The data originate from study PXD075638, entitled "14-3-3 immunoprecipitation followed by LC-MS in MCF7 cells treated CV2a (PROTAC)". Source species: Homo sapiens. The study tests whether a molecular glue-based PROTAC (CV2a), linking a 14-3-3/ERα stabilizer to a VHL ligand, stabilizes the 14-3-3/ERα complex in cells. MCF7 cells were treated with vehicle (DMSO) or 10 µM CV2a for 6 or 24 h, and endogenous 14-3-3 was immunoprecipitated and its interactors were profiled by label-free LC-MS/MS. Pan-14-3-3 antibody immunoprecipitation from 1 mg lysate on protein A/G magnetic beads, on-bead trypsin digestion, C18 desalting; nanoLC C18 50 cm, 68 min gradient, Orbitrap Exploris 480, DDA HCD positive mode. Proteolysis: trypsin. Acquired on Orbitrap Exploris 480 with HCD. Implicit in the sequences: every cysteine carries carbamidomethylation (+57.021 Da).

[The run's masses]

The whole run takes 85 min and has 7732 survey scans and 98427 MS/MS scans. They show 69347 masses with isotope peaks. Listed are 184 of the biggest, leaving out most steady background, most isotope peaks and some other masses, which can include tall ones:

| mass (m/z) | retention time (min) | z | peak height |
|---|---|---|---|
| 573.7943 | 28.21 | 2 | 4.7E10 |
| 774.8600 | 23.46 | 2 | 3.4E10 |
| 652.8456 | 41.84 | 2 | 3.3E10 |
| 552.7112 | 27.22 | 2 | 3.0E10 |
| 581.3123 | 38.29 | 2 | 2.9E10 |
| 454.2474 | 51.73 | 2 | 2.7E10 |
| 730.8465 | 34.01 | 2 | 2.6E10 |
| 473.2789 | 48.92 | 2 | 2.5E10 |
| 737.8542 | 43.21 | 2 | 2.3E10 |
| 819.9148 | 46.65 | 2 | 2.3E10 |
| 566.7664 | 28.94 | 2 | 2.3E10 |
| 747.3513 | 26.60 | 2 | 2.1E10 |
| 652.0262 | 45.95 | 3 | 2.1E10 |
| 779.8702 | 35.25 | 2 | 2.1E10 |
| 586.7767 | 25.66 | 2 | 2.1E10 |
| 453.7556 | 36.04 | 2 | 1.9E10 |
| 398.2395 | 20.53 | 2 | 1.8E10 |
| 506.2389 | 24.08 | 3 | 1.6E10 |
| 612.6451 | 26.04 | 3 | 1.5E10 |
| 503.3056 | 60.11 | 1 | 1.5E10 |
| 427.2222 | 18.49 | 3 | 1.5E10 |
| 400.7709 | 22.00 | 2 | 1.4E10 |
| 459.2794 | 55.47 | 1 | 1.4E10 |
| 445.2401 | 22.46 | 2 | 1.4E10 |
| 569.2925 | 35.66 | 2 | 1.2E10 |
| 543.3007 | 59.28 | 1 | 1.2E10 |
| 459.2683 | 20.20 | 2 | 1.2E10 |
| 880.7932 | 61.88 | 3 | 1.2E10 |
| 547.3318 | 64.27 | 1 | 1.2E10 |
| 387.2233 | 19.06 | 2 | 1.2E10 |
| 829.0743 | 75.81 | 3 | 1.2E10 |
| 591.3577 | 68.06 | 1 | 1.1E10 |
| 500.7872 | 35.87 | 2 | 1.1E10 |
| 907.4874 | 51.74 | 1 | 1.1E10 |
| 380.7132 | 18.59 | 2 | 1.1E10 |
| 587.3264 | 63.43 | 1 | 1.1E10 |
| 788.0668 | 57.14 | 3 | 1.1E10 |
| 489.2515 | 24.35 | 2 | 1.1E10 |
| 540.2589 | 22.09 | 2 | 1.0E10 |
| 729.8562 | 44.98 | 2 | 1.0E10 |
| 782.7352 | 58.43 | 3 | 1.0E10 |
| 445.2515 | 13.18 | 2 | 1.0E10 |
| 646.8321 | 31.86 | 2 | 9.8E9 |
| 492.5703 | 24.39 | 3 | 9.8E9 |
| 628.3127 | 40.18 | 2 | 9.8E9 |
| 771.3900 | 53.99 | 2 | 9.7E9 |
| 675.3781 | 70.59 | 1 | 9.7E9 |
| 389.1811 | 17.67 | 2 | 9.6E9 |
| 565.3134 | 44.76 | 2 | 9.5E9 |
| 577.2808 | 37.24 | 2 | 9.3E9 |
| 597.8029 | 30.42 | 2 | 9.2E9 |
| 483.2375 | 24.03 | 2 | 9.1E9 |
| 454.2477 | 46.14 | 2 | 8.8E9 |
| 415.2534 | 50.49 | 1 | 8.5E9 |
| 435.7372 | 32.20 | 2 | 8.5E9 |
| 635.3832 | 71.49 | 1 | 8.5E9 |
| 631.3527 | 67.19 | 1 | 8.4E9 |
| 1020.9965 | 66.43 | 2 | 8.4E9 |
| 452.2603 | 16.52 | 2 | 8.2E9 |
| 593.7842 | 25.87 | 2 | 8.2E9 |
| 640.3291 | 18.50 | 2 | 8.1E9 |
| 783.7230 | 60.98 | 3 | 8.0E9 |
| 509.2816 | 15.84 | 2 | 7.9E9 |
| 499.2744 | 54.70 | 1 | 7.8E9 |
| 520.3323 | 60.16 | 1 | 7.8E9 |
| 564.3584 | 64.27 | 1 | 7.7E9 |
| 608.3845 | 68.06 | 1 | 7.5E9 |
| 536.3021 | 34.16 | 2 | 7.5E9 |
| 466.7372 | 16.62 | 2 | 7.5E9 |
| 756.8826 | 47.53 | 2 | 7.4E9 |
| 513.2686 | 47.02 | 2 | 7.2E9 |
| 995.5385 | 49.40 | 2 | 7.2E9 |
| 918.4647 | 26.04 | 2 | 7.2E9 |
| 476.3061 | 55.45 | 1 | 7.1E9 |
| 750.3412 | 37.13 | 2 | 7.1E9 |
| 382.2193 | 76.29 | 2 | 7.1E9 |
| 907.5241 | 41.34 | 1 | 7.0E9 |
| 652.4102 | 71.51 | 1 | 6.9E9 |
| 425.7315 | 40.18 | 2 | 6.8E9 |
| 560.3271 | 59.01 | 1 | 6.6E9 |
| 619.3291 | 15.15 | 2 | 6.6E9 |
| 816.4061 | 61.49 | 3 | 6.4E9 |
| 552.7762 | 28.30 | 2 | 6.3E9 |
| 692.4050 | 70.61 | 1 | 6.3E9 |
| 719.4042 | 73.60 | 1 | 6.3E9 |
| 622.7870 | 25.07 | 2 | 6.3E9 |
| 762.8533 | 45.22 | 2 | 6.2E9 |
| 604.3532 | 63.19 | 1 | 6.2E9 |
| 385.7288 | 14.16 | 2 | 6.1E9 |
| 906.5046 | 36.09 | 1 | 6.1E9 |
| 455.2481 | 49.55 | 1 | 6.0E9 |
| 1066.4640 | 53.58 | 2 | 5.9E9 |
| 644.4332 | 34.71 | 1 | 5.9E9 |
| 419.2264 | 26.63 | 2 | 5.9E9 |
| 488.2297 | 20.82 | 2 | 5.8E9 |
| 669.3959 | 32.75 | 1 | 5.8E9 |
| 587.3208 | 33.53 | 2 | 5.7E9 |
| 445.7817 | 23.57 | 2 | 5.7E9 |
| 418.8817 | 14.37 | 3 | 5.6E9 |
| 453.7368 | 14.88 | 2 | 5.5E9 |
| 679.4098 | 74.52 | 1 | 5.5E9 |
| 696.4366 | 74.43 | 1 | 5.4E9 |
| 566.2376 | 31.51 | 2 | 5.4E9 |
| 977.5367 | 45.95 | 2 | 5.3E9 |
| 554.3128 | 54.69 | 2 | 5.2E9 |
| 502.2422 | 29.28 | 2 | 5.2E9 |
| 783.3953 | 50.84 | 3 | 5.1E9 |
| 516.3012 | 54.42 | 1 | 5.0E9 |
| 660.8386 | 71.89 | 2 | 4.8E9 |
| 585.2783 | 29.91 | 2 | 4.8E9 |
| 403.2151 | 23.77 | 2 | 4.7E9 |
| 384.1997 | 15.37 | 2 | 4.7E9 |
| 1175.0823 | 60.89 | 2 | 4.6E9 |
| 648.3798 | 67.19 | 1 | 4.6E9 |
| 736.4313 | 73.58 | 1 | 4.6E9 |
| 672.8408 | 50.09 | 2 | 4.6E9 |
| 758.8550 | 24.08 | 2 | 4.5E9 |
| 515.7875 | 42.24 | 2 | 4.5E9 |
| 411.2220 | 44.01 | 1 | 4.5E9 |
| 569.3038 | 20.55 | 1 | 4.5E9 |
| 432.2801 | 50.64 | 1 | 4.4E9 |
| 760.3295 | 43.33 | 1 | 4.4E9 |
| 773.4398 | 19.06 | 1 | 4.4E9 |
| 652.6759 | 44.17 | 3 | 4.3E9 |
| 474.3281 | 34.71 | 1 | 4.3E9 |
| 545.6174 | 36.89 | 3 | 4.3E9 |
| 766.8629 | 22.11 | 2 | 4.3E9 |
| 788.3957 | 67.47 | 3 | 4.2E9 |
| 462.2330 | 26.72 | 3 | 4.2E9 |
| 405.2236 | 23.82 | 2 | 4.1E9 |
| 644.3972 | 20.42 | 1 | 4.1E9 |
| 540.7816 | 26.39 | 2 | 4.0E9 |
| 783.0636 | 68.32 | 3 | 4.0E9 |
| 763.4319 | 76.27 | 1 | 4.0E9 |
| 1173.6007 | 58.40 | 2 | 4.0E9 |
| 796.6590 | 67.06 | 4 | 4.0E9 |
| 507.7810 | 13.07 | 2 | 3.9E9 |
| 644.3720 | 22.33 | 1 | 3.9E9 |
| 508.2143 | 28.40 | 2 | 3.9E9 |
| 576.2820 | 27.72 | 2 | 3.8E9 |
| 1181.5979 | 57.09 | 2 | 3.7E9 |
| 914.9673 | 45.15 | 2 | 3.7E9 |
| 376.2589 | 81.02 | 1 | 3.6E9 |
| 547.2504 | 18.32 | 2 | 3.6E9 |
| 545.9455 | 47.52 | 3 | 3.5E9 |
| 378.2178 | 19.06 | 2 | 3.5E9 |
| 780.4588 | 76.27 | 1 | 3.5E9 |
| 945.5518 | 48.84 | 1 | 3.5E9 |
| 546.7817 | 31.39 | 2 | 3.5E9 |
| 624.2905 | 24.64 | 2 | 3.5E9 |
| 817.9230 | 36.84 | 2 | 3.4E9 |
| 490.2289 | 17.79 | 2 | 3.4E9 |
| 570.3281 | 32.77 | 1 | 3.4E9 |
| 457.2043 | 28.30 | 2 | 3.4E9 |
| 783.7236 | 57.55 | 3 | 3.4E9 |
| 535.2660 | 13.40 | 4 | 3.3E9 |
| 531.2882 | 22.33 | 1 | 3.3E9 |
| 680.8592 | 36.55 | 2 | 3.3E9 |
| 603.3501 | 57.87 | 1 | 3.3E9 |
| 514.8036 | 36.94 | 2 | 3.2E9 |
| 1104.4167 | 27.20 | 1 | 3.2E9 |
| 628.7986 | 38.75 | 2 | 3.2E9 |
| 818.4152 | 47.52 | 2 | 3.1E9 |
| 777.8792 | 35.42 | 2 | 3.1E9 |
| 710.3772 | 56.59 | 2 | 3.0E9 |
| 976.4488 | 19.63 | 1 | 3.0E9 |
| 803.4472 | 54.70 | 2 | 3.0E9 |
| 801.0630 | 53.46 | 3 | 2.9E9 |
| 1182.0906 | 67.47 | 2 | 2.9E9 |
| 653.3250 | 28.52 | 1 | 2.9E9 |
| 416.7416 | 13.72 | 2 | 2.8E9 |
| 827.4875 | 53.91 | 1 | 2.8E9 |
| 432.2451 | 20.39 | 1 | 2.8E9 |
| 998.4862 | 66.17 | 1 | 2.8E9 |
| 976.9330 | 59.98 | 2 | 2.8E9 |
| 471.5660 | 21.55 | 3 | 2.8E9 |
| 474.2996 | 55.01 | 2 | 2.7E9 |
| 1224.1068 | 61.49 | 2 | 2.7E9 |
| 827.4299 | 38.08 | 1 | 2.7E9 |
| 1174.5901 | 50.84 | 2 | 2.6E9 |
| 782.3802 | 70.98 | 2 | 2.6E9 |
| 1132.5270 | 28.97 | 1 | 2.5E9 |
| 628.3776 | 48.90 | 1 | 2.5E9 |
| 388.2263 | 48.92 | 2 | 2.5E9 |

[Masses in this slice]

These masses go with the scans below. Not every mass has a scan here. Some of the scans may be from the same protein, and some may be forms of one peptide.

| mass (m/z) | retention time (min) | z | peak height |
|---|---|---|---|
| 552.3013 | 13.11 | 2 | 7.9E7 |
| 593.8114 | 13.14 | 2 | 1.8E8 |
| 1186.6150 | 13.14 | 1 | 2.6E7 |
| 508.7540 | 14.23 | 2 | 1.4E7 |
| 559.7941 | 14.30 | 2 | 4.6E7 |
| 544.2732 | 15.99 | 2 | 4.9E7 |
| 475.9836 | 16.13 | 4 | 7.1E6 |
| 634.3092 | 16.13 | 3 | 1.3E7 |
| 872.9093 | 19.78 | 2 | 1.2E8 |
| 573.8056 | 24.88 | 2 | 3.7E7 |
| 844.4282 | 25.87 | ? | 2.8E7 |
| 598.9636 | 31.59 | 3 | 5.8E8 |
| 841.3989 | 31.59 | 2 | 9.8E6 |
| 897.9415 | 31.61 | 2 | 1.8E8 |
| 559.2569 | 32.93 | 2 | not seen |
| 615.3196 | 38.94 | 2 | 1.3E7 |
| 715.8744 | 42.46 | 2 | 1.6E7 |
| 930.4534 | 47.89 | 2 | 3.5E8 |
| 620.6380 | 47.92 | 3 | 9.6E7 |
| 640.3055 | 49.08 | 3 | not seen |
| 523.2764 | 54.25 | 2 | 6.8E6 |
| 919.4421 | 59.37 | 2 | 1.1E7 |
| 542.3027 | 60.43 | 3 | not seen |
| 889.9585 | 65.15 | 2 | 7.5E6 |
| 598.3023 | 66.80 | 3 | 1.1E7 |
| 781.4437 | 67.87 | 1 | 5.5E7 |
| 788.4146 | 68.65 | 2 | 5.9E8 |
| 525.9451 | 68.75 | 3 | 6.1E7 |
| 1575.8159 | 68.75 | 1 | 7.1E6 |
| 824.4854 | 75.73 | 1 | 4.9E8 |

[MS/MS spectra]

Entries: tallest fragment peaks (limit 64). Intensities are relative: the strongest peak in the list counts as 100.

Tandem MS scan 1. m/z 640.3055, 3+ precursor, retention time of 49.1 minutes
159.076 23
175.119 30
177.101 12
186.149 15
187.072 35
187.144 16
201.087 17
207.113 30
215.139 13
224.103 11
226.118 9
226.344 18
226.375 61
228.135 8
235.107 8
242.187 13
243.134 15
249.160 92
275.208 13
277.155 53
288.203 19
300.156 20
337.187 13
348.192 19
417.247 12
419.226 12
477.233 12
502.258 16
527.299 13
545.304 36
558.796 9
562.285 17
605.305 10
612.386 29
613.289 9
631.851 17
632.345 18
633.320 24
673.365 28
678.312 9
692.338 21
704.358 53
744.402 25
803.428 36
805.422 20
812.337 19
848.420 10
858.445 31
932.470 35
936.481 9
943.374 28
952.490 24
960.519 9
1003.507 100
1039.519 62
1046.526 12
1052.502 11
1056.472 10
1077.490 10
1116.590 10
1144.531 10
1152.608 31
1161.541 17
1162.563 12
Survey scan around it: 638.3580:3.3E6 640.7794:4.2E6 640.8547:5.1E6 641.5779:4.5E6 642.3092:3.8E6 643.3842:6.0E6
Assignment: GELEDTLDSTNAQQELR
Certainty: 99%
Assignments: 175.119 [y1], 288.203 [y2], 417.247 [y3], 545.304 [y4], 673.365 [y5], 337.187 [y5(2+)], 744.402 [y6], 858.445 [y7], 1046.526 [y9], 1161.541 [y10], 187.072 [b2], 300.156 [b3], 527.299 [y4-H2O], 1144.531 [y10-NH3], 159.076 [a2]

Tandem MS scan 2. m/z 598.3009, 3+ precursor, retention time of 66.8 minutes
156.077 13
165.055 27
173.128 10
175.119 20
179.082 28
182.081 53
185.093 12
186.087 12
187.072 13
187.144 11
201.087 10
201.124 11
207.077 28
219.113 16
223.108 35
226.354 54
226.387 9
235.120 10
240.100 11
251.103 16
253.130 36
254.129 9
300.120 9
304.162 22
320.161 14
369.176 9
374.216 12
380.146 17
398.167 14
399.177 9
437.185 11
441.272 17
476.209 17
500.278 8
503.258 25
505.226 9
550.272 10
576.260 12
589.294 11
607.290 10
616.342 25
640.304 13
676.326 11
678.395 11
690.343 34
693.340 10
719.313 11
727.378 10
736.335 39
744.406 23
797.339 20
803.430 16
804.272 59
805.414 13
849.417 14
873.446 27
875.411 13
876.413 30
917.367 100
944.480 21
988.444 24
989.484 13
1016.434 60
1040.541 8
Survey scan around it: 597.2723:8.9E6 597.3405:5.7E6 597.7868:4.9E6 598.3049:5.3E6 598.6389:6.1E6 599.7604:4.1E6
Assignment: [Carbamyl]-HGQALGELAEQLEQAR
Certainty: 80%
Assignments: 175.119 [y1], 374.216 [y3], 503.258 [y4], 616.342 [y5], 744.406 [y6], 873.446 [y7], 944.480 [y8], 437.185 [b4], 550.272 [b5], 607.290 [b6], 736.335 [b7], 849.417 [b8], 589.294 [b11(2+)], 727.378 [y6-NH3], 1040.541 [y9-NH3], 719.313 [b7-NH3]

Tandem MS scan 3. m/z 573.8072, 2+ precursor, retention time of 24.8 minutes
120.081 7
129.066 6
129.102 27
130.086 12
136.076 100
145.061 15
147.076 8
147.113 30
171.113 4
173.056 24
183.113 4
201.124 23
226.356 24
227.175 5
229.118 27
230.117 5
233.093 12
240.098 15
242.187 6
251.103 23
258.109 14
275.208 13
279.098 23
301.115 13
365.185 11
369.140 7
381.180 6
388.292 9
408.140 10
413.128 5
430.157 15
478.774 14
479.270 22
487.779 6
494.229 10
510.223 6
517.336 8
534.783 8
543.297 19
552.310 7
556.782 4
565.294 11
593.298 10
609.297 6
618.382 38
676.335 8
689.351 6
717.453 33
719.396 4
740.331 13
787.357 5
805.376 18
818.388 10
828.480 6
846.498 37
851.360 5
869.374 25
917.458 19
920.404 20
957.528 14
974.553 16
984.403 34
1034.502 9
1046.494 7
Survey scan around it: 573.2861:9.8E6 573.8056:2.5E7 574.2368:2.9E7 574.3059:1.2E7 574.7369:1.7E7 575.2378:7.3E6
Assignment: [Carbamyl]-EQEVTELKK
Certainty: 90%
Assignments: 147.113 [y1], 275.208 [y2], 388.292 [y3], 517.336 [y4], 618.382 [y5], 717.453 [y6], 846.498 [y7], 974.553 [y8], 487.779 [y8(2+)], 173.056 [b1], 301.115 [b2], 430.157 [b3], 129.102 [y1-H2O], 130.086 [y1-NH3], 828.480 [y7-H2O], 957.528 [y8-NH3], 478.774 [y8-H2O(2+)], 479.270 [y8-NH3(2+)], 413.128 [b3-NH3], 145.061 [a1], 565.294 [precursor-NH3(2+)]

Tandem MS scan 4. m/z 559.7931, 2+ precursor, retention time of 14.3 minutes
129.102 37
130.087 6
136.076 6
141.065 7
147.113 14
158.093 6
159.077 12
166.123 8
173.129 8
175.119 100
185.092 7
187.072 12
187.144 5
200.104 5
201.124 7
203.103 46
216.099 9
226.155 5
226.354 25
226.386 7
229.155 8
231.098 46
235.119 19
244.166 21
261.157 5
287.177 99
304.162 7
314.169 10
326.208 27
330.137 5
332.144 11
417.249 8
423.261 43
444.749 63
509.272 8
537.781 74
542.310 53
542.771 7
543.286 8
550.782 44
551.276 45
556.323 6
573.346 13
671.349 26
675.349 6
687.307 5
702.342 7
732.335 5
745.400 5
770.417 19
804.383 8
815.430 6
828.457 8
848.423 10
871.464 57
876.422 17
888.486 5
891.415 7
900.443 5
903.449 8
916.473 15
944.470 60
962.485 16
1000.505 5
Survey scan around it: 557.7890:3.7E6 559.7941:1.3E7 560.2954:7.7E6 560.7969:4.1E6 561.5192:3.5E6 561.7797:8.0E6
Assignment: TETVDRLER
Certainty: 99%
Assignments: 175.119 [y1], 304.162 [y2], 417.249 [y3], 573.346 [y4], 287.177 [y4(2+)], 888.486 [y7], 444.749 [y7(2+)], 509.272 [y8(2+)], 231.098 [b2], 332.144 [b3], 702.342 [b6], 815.430 [b7], 944.470 [b8], 158.093 [y1-NH3], 556.323 [y4-NH3], 671.349 [y5-NH3], 770.417 [y6-NH3], 871.464 [y7-NH3], 1000.505 [y8-NH3], 203.103 [a2], 916.473 [a8], 551.276 [precursor-NH3(2+)], 173.129 [int. TV-CO], 201.124 [int. TV]

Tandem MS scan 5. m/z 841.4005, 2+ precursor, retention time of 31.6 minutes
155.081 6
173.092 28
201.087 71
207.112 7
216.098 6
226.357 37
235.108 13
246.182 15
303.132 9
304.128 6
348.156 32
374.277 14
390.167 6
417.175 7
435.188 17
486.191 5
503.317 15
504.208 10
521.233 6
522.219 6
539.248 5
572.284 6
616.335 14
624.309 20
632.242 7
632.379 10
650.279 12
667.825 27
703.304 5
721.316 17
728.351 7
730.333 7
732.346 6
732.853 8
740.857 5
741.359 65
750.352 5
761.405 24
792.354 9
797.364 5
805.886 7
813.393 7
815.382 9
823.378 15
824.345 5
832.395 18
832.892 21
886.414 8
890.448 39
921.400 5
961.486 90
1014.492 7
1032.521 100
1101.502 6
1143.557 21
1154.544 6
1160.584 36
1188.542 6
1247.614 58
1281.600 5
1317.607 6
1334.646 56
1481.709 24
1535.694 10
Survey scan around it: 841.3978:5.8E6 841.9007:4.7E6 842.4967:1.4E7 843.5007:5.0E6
Assignment: AEFSSQAAEEEEKVK
Certainty: 99%
Assignments: 246.182 [y2], 374.277 [y3], 503.317 [y4], 761.405 [y6], 890.448 [y7], 961.486 [y8], 1032.521 [y9], 1160.584 [y10], 1247.614 [y11], 624.309 [y11(2+)], 1334.646 [y12], 667.825 [y12(2+)], 1481.709 [y13], 741.359 [y13(2+)], 805.886 [y14(2+)], 201.087 [b2], 348.156 [b3], 435.188 [b4], 522.219 [b5], 650.279 [b6], 721.316 [b7], 792.354 [b8], 921.400 [b9], 1535.694 [b14], 1143.557 [y10-NH3], 572.284 [y10-NH3(2+)], 732.853 [y13-NH3(2+)], 797.364 [y14-NH3(2+)], 417.175 [b4-H2O], 504.208 [b5-H2O], 703.304 [b7-H2O], 173.092 [a2], 832.395 [precursor-H2O(2+)], 832.892 [precursor-NH3(2+)], 207.112 [int. FS-CO], 216.098 [int. SQ], 235.108 [int. FS], 303.132 [int. SSQ]

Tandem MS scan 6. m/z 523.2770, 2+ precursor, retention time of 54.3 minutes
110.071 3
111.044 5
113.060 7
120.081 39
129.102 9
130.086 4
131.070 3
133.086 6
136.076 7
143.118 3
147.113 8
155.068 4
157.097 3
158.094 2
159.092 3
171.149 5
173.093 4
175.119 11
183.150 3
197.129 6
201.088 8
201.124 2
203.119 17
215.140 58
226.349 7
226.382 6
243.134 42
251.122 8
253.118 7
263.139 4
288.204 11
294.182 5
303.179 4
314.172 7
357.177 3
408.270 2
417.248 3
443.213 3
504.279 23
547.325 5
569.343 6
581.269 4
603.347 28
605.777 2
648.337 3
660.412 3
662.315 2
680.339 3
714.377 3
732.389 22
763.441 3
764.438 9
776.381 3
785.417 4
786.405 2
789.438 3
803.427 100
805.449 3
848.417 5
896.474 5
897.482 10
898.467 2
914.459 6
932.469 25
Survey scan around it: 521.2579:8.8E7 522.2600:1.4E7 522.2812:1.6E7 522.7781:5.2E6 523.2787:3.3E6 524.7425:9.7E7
Assignment: LEAEVSELR
Certainty: 99%
Assignments: 175.119 [y1], 288.204 [y2], 417.248 [y3], 504.279 [y4], 603.347 [y5], 732.389 [y6], 803.427 [y7], 932.469 [y8], 243.134 [b2], 314.172 [b3], 443.213 [b4], 158.094 [y1-NH3], 714.377 [y6-H2O], 785.417 [y7-H2O], 786.405 [y7-NH3], 914.459 [y8-H2O], 215.140 [a2], 173.093 [int. EA-CO], 201.088 [int. EA]

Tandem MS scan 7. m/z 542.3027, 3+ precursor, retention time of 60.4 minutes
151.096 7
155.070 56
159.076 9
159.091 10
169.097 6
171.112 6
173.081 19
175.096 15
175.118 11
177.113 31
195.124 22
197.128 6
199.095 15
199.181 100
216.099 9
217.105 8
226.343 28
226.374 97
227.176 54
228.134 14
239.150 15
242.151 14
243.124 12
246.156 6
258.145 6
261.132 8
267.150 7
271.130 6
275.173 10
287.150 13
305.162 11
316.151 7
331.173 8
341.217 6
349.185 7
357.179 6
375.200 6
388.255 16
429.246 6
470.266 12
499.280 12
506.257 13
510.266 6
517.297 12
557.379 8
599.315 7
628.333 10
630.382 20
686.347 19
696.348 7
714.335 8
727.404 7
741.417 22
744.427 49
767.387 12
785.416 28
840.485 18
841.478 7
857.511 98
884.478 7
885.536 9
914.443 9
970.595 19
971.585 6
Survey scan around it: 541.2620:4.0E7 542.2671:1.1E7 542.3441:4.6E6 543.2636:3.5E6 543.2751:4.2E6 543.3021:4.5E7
Assignment: KQELELVVS[Dehydrated]ELEAR
Certainty: 30%
Lower-ranked matches: KQELELVVSELE[Dehydrated]AR, 30%; KQELELVVSE[Dehydrated]LEAR, 25%
The fragments leave the site open.
Assignments (best match): 175.118 [y1], 246.156 [y2], 375.200 [y3], 686.347 [y6], 785.416 [y7], 884.478 [y8], 499.280 [b4], 628.333 [b5], 741.417 [b6], 840.485 [b7], 470.266 [y4-H2O], 599.315 [y5-H2O], 239.150 [b2-H2O]

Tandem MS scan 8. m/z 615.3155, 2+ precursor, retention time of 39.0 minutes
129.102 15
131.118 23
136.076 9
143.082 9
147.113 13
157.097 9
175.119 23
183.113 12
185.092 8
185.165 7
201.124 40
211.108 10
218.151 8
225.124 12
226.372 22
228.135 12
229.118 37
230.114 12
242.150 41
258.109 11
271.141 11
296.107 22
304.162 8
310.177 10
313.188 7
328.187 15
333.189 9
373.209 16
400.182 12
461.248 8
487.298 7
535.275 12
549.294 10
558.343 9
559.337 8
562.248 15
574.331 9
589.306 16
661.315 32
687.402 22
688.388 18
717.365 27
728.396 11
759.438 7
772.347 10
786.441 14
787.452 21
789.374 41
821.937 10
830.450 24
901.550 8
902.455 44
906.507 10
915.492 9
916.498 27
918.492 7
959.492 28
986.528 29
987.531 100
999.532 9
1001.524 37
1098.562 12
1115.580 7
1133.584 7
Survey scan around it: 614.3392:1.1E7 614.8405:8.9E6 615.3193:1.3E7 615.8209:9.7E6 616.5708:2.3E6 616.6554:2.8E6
Assignment: [Carbamyl]-VQELQQQSAR
Certainty: 90%
Assignments: 175.119 [y1], 333.189 [y3], 461.248 [y4], 589.306 [y5], 717.365 [y6], 830.450 [y7], 959.492 [y8], 143.082 [b1], 271.141 [b2], 400.182 [b3], 535.275 [y9-H2O(2+)]

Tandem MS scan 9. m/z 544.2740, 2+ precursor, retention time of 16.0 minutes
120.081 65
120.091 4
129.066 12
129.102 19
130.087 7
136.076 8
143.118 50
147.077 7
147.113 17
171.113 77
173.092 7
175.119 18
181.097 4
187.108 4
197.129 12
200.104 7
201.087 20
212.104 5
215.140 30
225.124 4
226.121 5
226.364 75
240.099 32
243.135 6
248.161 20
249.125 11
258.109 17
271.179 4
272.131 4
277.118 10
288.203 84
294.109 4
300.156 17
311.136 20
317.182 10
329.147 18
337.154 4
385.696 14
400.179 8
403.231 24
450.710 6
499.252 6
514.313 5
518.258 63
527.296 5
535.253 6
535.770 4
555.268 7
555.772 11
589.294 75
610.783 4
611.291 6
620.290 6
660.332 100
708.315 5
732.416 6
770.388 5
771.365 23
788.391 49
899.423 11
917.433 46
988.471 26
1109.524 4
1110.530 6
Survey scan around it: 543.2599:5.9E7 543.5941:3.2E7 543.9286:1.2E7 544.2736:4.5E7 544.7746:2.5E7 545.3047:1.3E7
Assignment: VAEQAAN[Deamidated]DLR
Certainty: 99%
Assignments: 175.119 [y1], 288.203 [y2], 403.231 [y3], 518.258 [y4], 589.294 [y5], 660.332 [y6], 788.391 [y7], 917.433 [y8], 988.471 [y9], 171.113 [b2], 300.156 [b3], 499.252 [b5], 271.179 [y2-NH3], 771.365 [y7-NH3], 385.696 [y7-H2O(2+)], 899.423 [y8-H2O], 450.710 [y8-NH3(2+)], 143.118 [a2], 173.092 [int. AE-CO], 200.104 [int. QA], 201.087 [int. AE], 240.099 [int. EQ-H2O], 258.109 [int. EQ], 311.136 [int. AEQ-H2O], 329.147 [int. AEQ]

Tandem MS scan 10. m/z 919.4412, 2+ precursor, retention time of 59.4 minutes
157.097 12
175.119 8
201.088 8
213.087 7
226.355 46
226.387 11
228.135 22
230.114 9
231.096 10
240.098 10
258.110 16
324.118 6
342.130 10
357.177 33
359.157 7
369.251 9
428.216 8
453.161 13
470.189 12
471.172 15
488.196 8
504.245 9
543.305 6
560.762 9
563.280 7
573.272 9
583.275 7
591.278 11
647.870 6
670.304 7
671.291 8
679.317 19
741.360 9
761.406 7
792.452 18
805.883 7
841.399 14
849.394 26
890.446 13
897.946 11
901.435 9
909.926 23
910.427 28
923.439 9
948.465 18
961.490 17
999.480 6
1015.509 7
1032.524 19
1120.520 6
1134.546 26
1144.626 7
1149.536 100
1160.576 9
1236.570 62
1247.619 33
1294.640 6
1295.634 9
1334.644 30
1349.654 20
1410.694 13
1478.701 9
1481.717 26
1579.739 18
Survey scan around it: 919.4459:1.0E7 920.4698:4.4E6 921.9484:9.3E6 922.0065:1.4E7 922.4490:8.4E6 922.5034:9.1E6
Compared with scan 5, the neutral mass is about 156.08 Da heavier. Recurring here: scan 5's y8, y9, y10, y11, y12, y13, y13(2+) and y14(2+). Moved by the same mass: scan 5's b2 to 357.177 (b3 here), b3 to 504.245 (b4 here), b4 to 591.278 (b5 here).
Assignment: [Carbamyl]-LAEFSSQAAEEEEKVK
Certainty: 80%
Assignments: 761.406 [y6], 890.446 [y7], 961.490 [y8], 1032.524 [y9], 1160.576 [y10], 1247.619 [y11], 1334.644 [y12], 1481.717 [y13], 741.360 [y13(2+)], 805.883 [y14(2+)], 841.399 [y15(2+)], 157.097 [b1], 228.135 [b2], 357.177 [b3], 504.245 [b4], 591.278 [b5], 573.272 [b5-H2O], 563.280 [a5]

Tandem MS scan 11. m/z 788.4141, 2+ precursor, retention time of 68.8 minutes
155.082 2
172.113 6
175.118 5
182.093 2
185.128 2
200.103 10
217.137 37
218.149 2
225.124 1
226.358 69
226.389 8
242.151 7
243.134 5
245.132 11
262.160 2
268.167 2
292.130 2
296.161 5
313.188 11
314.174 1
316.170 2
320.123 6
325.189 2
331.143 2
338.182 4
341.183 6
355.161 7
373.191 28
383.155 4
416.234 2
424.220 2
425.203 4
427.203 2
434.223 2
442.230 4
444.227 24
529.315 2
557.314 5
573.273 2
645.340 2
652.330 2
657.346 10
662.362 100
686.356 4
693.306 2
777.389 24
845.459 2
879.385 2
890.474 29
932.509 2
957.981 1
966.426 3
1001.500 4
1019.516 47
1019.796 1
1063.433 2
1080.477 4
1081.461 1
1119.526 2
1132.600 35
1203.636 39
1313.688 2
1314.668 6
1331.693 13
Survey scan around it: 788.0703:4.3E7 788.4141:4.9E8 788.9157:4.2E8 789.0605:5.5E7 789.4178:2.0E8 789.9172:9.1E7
Assignment: MIQALELDPNLYR
Certainty: 99%
Assignments: 175.118 [y1], 338.182 [y2], 662.362 [y5], 777.389 [y6], 890.474 [y7], 1019.516 [y8], 1132.600 [y9], 1203.636 [y10], 1331.693 [y11], 245.132 [b2], 373.191 [b3], 444.227 [b4], 557.314 [b5], 686.356 [b6], 645.340 [y5-NH3], 1001.500 [y8-H2O], 1313.688 [y11-H2O], 1314.668 [y11-NH3], 657.346 [y11-H2O(2+)], 427.203 [b4-NH3], 217.137 [a2], 416.234 [a4], 529.315 [a5], 185.128 [int. AL], 200.103 [int. QA], 225.124 [int. LE-H2O], 242.151 [int. IQ], 243.134 [int. LE], 313.188 [int. IQA], 325.189 [int. PNL], 442.230 [int. QALE]

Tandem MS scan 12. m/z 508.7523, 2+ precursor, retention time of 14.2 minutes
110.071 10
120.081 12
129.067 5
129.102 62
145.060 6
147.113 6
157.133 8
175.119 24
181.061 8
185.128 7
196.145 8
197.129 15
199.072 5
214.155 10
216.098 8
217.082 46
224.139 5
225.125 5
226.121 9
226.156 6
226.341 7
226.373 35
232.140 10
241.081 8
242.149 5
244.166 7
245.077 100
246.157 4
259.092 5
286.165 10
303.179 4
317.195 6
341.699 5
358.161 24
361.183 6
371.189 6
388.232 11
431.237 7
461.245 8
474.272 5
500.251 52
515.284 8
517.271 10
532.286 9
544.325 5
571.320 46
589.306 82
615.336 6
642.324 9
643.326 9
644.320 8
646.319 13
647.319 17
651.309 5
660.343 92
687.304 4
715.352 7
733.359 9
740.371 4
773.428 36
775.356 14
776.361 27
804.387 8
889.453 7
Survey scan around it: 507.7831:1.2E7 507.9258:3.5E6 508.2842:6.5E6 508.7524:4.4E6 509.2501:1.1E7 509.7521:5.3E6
Assignment: QLEEEAAAR
Certainty: 99%
Assignments: 175.119 [y1], 246.157 [y2], 317.195 [y3], 388.232 [y4], 517.271 [y5], 646.319 [y6], 775.356 [y7], 242.149 [b2], 371.189 [b3], 500.251 [y5-NH3], 224.139 [b2-H2O], 225.125 [b2-NH3], 214.155 [a2]

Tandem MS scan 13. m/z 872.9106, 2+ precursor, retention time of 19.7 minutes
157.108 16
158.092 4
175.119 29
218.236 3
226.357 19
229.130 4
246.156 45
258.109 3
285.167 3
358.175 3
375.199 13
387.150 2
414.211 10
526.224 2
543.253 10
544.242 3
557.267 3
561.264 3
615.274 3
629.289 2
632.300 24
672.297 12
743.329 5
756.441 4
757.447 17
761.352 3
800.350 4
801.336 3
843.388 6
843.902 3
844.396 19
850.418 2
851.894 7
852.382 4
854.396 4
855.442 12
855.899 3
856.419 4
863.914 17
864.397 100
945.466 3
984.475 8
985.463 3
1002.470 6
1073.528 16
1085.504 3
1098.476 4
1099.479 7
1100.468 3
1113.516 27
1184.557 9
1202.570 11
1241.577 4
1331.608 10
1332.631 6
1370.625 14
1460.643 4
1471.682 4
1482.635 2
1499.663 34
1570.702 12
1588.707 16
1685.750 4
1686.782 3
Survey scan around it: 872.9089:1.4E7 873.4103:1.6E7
Assignment: RQEEEAGALEAGEEAR
Certainty: 99%
Assignments: 175.119 [y1], 246.156 [y2], 375.199 [y3], 561.264 [y5], 632.300 [y6], 945.466 [y9], 1073.528 [y11], 1202.570 [y12], 1331.608 [y13], 1460.643 [y14], 1588.707 [y15], 285.167 [b2], 414.211 [b3], 543.253 [b4], 672.297 [b5], 743.329 [b6], 800.350 [b7], 984.475 [b9], 1113.516 [b10], 557.267 [b10(2+)], 1184.557 [b11], 1241.577 [b12], 1370.625 [b13], 1499.663 [b14], 1570.702 [b15], 157.108 [y1-H2O], 158.092 [y1-NH3], 229.130 [y2-NH3], 358.175 [y3-NH3], 544.242 [y5-NH3], 615.274 [y6-NH3], 856.419 [y8-H2O], 985.463 [y10-NH3], 526.224 [b4-NH3], 1482.635 [b14-NH3], 864.397 [precursor-NH3(2+)], 258.109 [int. QE], 387.150 [int. QEE]

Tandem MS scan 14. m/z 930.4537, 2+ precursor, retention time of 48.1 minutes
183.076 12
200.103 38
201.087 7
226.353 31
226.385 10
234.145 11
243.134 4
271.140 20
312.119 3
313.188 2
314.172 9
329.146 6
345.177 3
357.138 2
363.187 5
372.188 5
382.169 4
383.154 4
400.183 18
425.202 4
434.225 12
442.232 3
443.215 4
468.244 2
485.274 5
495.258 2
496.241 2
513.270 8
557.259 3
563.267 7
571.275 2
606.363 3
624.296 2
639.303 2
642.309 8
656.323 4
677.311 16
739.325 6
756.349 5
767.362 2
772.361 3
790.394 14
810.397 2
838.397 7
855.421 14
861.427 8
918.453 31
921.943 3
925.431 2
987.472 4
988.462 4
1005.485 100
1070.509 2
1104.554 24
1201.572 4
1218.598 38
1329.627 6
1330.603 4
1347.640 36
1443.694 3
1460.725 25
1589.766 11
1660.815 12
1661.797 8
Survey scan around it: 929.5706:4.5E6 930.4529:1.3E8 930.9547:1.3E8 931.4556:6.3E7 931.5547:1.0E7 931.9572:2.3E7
Assignment: AQAELENVSGALNEAESK
Certainty: 99%
Assignments: 234.145 [y2], 363.187 [y3], 434.225 [y4], 563.267 [y5], 677.311 [y6], 790.394 [y7], 861.427 [y8], 918.453 [y9], 1005.485 [y10], 1104.554 [y11], 1218.598 [y12], 1347.640 [y13], 1460.725 [y14], 1589.766 [y15], 1660.815 [y16], 200.103 [b2], 271.140 [b3], 400.183 [b4], 513.270 [b5], 642.309 [b6], 756.349 [b7], 855.421 [b8], 1070.509 [b11], 345.177 [y3-H2O], 987.472 [y10-H2O], 988.462 [y10-NH3], 1201.572 [y12-NH3], 1329.627 [y13-H2O], 1330.603 [y13-NH3], 1443.694 [y14-NH3], 183.076 [b2-NH3], 382.169 [b4-H2O], 383.154 [b4-NH3], 495.258 [b5-H2O], 496.241 [b5-NH3], 624.296 [b6-H2O], 739.325 [b7-NH3], 838.397 [b8-NH3], 925.431 [b9-NH3], 372.188 [a4], 485.274 [a5], 921.943 [precursor-NH3(2+)], 201.087 [int. AE], 243.134 [int. EL], 314.172 [int. AEL], 329.146 [int. QAE], 442.232 [int. QAEL], 443.215 [int. AELE]

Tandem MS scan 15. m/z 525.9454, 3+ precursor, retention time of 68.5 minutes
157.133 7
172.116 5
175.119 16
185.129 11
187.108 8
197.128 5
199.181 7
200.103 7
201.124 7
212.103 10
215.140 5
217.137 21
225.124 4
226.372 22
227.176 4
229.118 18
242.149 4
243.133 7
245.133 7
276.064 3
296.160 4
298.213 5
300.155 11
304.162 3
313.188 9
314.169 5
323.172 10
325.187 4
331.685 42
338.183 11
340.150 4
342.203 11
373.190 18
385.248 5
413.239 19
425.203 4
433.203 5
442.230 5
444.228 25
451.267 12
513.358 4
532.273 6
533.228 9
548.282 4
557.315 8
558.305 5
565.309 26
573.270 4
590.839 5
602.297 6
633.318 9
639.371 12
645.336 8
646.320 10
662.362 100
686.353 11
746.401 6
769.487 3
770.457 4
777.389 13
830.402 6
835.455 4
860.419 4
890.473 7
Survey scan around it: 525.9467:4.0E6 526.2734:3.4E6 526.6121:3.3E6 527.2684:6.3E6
The same neutral mass as scan 11, in a different charge state and at about the same time. Shared peaks include scan 11's b4, b5, b6, y1, y2, y5, y6 and y7.
Assignment: MIQALELDPNLYR
Certainty: 99%
Assignments: 175.119 [y1], 338.183 [y2], 451.267 [y3], 565.309 [y4], 662.362 [y5], 331.685 [y5(2+)], 777.389 [y6], 890.473 [y7], 245.133 [b2], 373.190 [b3], 444.228 [b4], 557.315 [b5], 686.353 [b6], 548.282 [y4-NH3], 645.336 [y5-NH3], 323.172 [y5-NH3(2+)], 217.137 [a2], 157.133 [int. AL-CO], 185.129 [int. AL], 200.103 [int. QA], 201.124 [int. LD-CO], 212.103 [int. PN], 215.140 [int. LE-CO], 225.124 [int. LE-H2O], 229.118 [int. LD], 242.149 [int. IQ], 243.133 [int. LE], 296.160 [int. ALE-H2O], 313.188 [int. IQA], 314.169 [int. ALE], 325.187 [int. PNL], 442.230 [int. QALE]

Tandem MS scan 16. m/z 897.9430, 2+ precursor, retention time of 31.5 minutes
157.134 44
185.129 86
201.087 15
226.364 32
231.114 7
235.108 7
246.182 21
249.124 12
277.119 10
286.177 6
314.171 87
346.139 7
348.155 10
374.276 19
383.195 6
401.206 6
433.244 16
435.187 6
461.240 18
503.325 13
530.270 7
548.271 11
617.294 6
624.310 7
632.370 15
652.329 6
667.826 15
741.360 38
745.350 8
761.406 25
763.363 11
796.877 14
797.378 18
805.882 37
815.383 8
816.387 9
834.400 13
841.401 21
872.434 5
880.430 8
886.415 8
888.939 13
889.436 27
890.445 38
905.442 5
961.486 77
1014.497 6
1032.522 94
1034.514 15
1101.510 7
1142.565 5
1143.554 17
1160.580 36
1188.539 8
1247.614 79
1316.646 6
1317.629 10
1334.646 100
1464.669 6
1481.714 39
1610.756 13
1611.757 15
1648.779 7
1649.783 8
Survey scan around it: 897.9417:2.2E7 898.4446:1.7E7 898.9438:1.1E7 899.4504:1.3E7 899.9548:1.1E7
Against scan 5, this peptide measures about 113.09 Da heavier. The two peak together, so the shorter may have broken off the longer in the ion source. The peaks in common include scan 5's y10, y11, y11(2+), y12, y12(2+), y13, y13(2+) and y14(2+). Moved by the same mass: scan 5's b2 to 314.171 (b3 here), b3 to 461.240 (b4 here), b4 to 548.271 (b5 here), b6 to 763.363 (b7 here), b7 to 834.400 (b8 here).
Assignment: LAEFSSQAAEEEEKVK
Certainty: 99%
Assignments: 246.182 [y2], 374.276 [y3], 761.406 [y6], 890.445 [y7], 961.486 [y8], 1032.522 [y9], 1160.580 [y10], 1247.614 [y11], 624.310 [y11(2+)], 1334.646 [y12], 667.826 [y12(2+)], 1481.714 [y13], 741.360 [y13(2+)], 1610.756 [y14], 805.882 [y14(2+)], 841.401 [y15(2+)], 185.129 [b2], 314.171 [b3], 461.240 [b4], 548.271 [b5], 763.363 [b7], 834.400 [b8], 905.442 [b9], 1648.779 [b15], 872.434 [y7-H2O], 1142.565 [y10-H2O], 1143.554 [y10-NH3], 1316.646 [y12-H2O], 1317.629 [y12-NH3], 796.877 [y14-H2O(2+)], 617.294 [b6-H2O], 745.350 [b7-H2O], 816.387 [b8-H2O], 157.134 [a2], 286.177 [a3], 433.244 [a4], 888.939 [precursor-H2O(2+)], 889.436 [precursor-NH3(2+)], 201.087 [int. AE], 235.108 [int. FS], 249.124 [int. EF-CO], 277.119 [int. EF], 348.155 [int. AEF], 435.187 [int. AEFS], 797.378 [y14-H2O(2+) 13C], 1611.757 [y14 13C], 1649.783 [b15 13C]

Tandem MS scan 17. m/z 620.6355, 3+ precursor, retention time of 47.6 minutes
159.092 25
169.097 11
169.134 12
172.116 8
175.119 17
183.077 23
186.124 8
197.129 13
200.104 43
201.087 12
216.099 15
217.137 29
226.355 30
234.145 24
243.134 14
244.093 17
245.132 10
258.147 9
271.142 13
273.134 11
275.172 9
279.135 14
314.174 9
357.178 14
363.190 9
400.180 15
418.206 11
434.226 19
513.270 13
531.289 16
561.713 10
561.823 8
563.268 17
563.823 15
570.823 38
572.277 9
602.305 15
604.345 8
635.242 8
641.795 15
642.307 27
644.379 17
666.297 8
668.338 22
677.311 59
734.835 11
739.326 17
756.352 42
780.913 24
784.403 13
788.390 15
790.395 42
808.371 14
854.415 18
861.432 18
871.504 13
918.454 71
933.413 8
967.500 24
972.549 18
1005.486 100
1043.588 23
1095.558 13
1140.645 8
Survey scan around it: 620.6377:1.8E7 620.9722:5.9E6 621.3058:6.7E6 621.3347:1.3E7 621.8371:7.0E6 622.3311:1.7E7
Same neutral mass as scan 14, at another charge and at about the same time. The peaks in common include scan 14's y3, y4, y5, y6, y7, y8, y9 and y10.
Assignment: AQAELENVSGALNEAESK
Certainty: 99%
Assignments: 234.145 [y2], 363.190 [y3], 434.226 [y4], 563.268 [y5], 677.311 [y6], 790.395 [y7], 861.432 [y8], 918.454 [y9], 1005.486 [y10], 200.104 [b2], 271.142 [b3], 400.180 [b4], 513.270 [b5], 642.307 [b6], 756.352 [b7], 273.134 [y5-H2O(2+)], 183.077 [b2-NH3], 739.326 [b7-NH3], 201.087 [int. AE], 216.099 [int. SGA], 243.134 [int. EL], 244.093 [int. EN], 314.174 [int. AEL], 357.178 [int. LEN]
Probably mixed in: VPATNLILGEGR [z=2] - 175.119 [y1], 197.129 [b2], 418.206 [y4], 531.289 [y5], 871.504 [y8], 972.549 [y9], 1043.588 [y10], 1140.645 [y11]

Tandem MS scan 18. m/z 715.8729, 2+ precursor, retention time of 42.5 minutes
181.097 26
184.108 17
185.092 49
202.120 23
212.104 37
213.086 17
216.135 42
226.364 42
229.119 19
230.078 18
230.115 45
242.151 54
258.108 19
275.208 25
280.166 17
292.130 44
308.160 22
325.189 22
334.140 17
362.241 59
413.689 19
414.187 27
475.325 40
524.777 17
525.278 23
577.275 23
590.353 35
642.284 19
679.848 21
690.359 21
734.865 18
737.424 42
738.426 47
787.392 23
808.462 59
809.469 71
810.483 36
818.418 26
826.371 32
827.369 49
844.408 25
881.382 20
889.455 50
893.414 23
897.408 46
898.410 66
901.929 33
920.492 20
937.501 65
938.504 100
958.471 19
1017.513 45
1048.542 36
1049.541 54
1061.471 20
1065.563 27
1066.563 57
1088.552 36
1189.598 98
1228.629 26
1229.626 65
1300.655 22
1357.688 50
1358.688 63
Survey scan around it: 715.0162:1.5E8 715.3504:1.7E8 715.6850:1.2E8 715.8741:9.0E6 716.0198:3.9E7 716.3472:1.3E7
Assignment: LQTAQAQLSEWR
Certainty: 99%
Assignments: 577.275 [y4], 690.359 [y5], 818.418 [y6], 889.455 [y7], 1017.513 [y8], 1088.552 [y9], 1189.598 [y10], 242.151 [b2], 325.189 [b3-H2O]

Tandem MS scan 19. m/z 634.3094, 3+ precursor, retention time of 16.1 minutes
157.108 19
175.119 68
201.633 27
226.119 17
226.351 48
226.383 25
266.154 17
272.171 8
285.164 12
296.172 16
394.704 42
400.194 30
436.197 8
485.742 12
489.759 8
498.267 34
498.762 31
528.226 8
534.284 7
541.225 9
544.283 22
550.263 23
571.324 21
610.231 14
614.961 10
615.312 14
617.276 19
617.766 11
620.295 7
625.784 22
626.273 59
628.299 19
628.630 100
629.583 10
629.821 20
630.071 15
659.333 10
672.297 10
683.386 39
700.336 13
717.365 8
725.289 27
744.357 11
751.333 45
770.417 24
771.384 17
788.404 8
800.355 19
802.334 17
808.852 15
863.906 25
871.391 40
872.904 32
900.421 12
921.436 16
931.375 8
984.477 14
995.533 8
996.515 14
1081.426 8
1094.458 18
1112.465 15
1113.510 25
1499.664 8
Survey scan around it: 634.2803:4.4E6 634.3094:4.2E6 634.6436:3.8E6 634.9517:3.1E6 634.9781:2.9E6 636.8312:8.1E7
Against scan 13, the neutral mass is about 156.10 Da heavier. The peaks in common include that scan's b2, b5, b7, b9, b10, b14 and y1. Shifted by that mass: that scan's y5 to 717.365 (y6 here), y6 to 788.404 (y7 here).
Assignment: RQEEEAGALEAGEEARR
Certainty: 99%
Assignments: 175.119 [y1], 201.633 [y3(2+)], 266.154 [y4(2+)], 717.365 [y6], 788.404 [y7], 394.704 [y7(2+)], 615.312 [y12(2+)], 744.357 [y14(2+)], 872.904 [y16(2+)], 285.164 [b2], 672.297 [b5], 800.355 [b7], 871.391 [b8], 436.197 [b8(2+)], 984.477 [b9], 1113.510 [b10], 1499.664 [b14], 863.906 [b16(2+)], 157.108 [y1-H2O], 700.336 [y6-NH3], 771.384 [y7-NH3], 900.421 [y8-NH3], 628.299 [precursor-H2O(3+)], 628.630 [precursor-NH3(3+)]

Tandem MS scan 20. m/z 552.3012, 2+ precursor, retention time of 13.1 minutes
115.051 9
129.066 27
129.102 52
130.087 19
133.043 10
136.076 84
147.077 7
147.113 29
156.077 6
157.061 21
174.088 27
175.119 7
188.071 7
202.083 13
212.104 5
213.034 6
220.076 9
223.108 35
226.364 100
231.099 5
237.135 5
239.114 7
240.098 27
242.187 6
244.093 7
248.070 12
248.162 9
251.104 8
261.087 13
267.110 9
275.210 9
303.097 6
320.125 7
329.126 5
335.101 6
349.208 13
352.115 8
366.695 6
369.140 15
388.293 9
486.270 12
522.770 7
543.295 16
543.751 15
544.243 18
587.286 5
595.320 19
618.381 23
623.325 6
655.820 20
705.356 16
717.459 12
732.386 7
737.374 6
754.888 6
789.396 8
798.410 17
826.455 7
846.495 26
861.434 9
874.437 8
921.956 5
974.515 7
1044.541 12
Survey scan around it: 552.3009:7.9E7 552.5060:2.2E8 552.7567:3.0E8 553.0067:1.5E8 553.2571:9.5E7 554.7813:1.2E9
Against scan 3, the neutral mass is about 43.01 Da lighter. Shared peaks include that scan's y1, y2, y3, y5, y6 and y7.
Assignment: EQEVTELKK
Certainty: 99%
Assignments: 147.113 [y1], 275.210 [y2], 388.293 [y3], 618.381 [y5], 717.459 [y6], 846.495 [y7], 129.102 [y1-H2O], 130.087 [y1-NH3], 240.098 [b2-H2O], 369.140 [b3-H2O], 543.295 [precursor-H2O(2+)]
Probably mixed in: NSYSCSVVHEGLHNHHTTK [z=4] - 202.083 [b2], 248.162 [y2], 349.208 [y3], 486.270 [y4], 623.325 [y5], 737.374 [y6], 1044.541 [y9]

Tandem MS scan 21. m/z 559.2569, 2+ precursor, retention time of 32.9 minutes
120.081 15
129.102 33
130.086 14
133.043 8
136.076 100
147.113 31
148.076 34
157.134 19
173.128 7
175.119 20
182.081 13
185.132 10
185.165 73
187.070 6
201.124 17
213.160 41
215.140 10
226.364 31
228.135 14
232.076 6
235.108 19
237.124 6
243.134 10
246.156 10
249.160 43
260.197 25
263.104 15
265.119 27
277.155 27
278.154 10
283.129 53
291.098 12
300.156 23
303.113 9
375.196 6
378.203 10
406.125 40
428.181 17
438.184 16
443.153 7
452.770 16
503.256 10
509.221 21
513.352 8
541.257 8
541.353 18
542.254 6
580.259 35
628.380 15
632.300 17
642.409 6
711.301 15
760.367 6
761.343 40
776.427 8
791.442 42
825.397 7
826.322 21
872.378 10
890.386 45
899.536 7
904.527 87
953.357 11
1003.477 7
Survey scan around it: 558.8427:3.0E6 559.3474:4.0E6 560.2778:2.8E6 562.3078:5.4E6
Assignment: [Carbamyl]-ALEEEQEAR
Certainty: 35%
Assignments: 175.119 [y1], 246.156 [y2], 375.196 [y3], 503.256 [y4], 632.300 [y5], 761.343 [y6], 890.386 [y7], 1003.477 [y8], 228.135 [b2]

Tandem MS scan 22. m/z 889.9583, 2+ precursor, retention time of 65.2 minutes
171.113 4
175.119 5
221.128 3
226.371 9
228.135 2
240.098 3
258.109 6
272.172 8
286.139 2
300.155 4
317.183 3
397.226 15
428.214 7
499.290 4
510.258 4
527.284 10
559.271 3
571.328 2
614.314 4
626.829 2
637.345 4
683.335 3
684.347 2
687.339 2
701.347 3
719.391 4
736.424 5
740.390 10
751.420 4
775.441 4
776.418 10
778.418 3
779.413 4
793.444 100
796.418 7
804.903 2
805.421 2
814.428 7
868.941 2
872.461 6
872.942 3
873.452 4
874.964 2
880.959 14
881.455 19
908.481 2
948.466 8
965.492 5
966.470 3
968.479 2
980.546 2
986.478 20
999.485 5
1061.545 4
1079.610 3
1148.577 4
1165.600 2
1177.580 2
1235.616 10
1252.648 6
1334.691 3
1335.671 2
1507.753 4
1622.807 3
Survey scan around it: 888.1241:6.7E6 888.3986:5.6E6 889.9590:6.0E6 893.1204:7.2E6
Assignment: GLEQVSSLGDGPPGGRPR
Certainty: 99%
Assignments: 175.119 [y1], 272.172 [y2], 736.424 [y7], 793.444 [y8], 908.481 [y9], 965.492 [y10], 1165.600 [y12], 1252.648 [y13], 626.829 [y13(2+)], 740.390 [y15(2+)], 804.903 [y16(2+)], 171.113 [b2], 300.155 [b3], 428.214 [b4], 527.284 [b5], 614.314 [b6], 701.347 [b7], 814.428 [b8], 986.478 [b10], 1507.753 [b16], 719.391 [y7-NH3], 776.418 [y8-NH3], 948.466 [y10-NH3], 1061.545 [y11-NH3], 1148.577 [y12-NH3], 1235.616 [y13-NH3], 1334.691 [y14-NH3], 510.258 [b5-NH3], 683.335 [b7-H2O], 796.418 [b8-H2O], 968.479 [b10-H2O], 499.290 [a5], 880.959 [precursor-H2O(2+)], 881.455 [precursor-NH3(2+)], 228.135 [int. QV], 240.098 [int. EQ-H2O], 258.109 [int. EQ], 286.139 [int. LGD]

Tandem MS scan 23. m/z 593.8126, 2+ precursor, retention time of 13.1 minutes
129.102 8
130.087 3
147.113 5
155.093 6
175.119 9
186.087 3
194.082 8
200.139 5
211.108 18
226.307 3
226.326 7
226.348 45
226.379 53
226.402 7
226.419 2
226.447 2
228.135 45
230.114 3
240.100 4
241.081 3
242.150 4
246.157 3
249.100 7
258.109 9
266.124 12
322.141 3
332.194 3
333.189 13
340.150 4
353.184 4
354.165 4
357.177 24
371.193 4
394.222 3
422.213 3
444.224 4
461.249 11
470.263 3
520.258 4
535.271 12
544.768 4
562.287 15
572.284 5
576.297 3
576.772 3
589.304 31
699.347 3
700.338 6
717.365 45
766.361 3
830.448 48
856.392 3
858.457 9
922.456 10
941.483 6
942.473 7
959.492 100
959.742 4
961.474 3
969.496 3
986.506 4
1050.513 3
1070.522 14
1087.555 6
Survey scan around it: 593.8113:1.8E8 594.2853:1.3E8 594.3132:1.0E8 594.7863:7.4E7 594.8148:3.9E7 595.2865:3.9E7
Compared with scan 8, the neutral mass is about 43.01 Da lighter. Shared peaks include that scan's y1, y3, y4, y5, y6, y7 and y8. Shifted by that mass: that scan's b2 to 228.135, b3 to 357.177.
Assignment: VQELQQQSAR
Certainty: 99%
Assignments: 175.119 [y1], 246.157 [y2], 333.189 [y3], 461.249 [y4], 589.304 [y5], 717.365 [y6], 830.448 [y7], 959.492 [y8], 1087.555 [y9], 228.135 [b2], 357.177 [b3], 470.263 [b4], 444.224 [y4-NH3], 572.284 [y5-NH3], 700.338 [y6-NH3], 942.473 [y8-NH3], 1070.522 [y9-NH3], 535.271 [y9-H2O(2+)], 211.108 [b2-NH3], 340.150 [b3-NH3], 200.139 [a2], 230.114 [int. QE-CO], 240.100 [int. QE-H2O], 242.150 [int. LQ], 258.109 [int. QE], 353.184 [int. QEL-H2O], 371.193 [int. QEL]

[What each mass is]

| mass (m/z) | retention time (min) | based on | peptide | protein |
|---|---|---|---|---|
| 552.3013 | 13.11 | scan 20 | EQEVTELKK | MYH14 |
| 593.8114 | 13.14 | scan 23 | VQELQQQSAR | MYH14 |
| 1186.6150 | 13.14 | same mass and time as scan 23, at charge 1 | VQELQQQSAR | MYH14 |
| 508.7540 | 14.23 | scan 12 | QLEEEAAAR | MYH14 |
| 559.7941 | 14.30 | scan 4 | TETVDRLER | MYH14 |
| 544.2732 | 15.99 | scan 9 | VAEQAAN[Deamidated]DLR | MYH14 |
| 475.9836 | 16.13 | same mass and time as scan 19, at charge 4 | RQEEEAGALEAGEEARR | MYH14 |
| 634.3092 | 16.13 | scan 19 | RQEEEAGALEAGEEARR | MYH14 |
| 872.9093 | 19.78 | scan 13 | RQEEEAGALEAGEEAR | MYH14 |
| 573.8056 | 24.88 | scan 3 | [Carbamyl]-EQEVTELKK | MYH14 |
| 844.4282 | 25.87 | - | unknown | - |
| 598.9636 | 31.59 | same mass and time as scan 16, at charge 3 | LAEFSSQAAEEEEKVK | MYH14 |
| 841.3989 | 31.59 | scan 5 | AEFSSQAAEEEEKVK | MYH14 |
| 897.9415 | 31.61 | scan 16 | LAEFSSQAAEEEEKVK | MYH14 |
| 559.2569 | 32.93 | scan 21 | [Carbamyl]-ALEEEQEAR (only a guess) | MYH14, if the peptide is right |
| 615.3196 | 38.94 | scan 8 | [Carbamyl]-VQELQQQSAR | MYH14 |
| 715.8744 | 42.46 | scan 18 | LQTAQAQLSEWR | MYH14 |
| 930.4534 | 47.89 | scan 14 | AQAELENVSGALNEAESK | MYH14 |
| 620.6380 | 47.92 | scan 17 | AQAELENVSGALNEAESK | MYH14 |
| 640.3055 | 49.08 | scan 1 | GELEDTLDSTNAQQELR | MYH14 |
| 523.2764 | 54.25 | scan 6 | LEAEVSELR | MYH14 |
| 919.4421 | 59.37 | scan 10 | [Carbamyl]-LAEFSSQAAEEEEKVK (uncertain) | MYH14, if the peptide is right |
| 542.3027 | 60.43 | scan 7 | KQELELVVS[Dehydrated]ELEAR (only a guess) | MYH14, if the peptide is right |
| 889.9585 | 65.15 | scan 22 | GLEQVSSLGDGPPGGRPR | MYH14 |
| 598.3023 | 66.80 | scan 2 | [Carbamyl]-HGQALGELAEQLEQAR (uncertain) | MYH14, if the peptide is right |
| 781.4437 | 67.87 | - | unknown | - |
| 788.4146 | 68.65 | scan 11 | MIQALELDPNLYR | MYH14 |
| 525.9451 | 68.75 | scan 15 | MIQALELDPNLYR | MYH14 |
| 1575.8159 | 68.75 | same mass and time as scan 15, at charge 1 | MIQALELDPNLYR | MYH14 |
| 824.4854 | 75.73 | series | probably a PEG-type polymer or detergent, in a series with steps of C2H4O | - |

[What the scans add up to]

- Scans 1, 3, 4, 5, 6, 8, 9, 11, 12, 13, 14, 15, 16, 17, 18, 19, 20, 22 and 23: 15 peptides of Myosin-14 (MYH14, Q7Z406). These scans cover residues 646-663, 767-779, 881-890, 1025-1040, 1170-1186, 1190-1198, 1246-1254, 1302-1319, 1368-1376, 1383-1394, 1396-1412, 1429-1437 and 1553-1562 of its 1995 residues. Scans 2, 7, 10 and 21 may belong here too.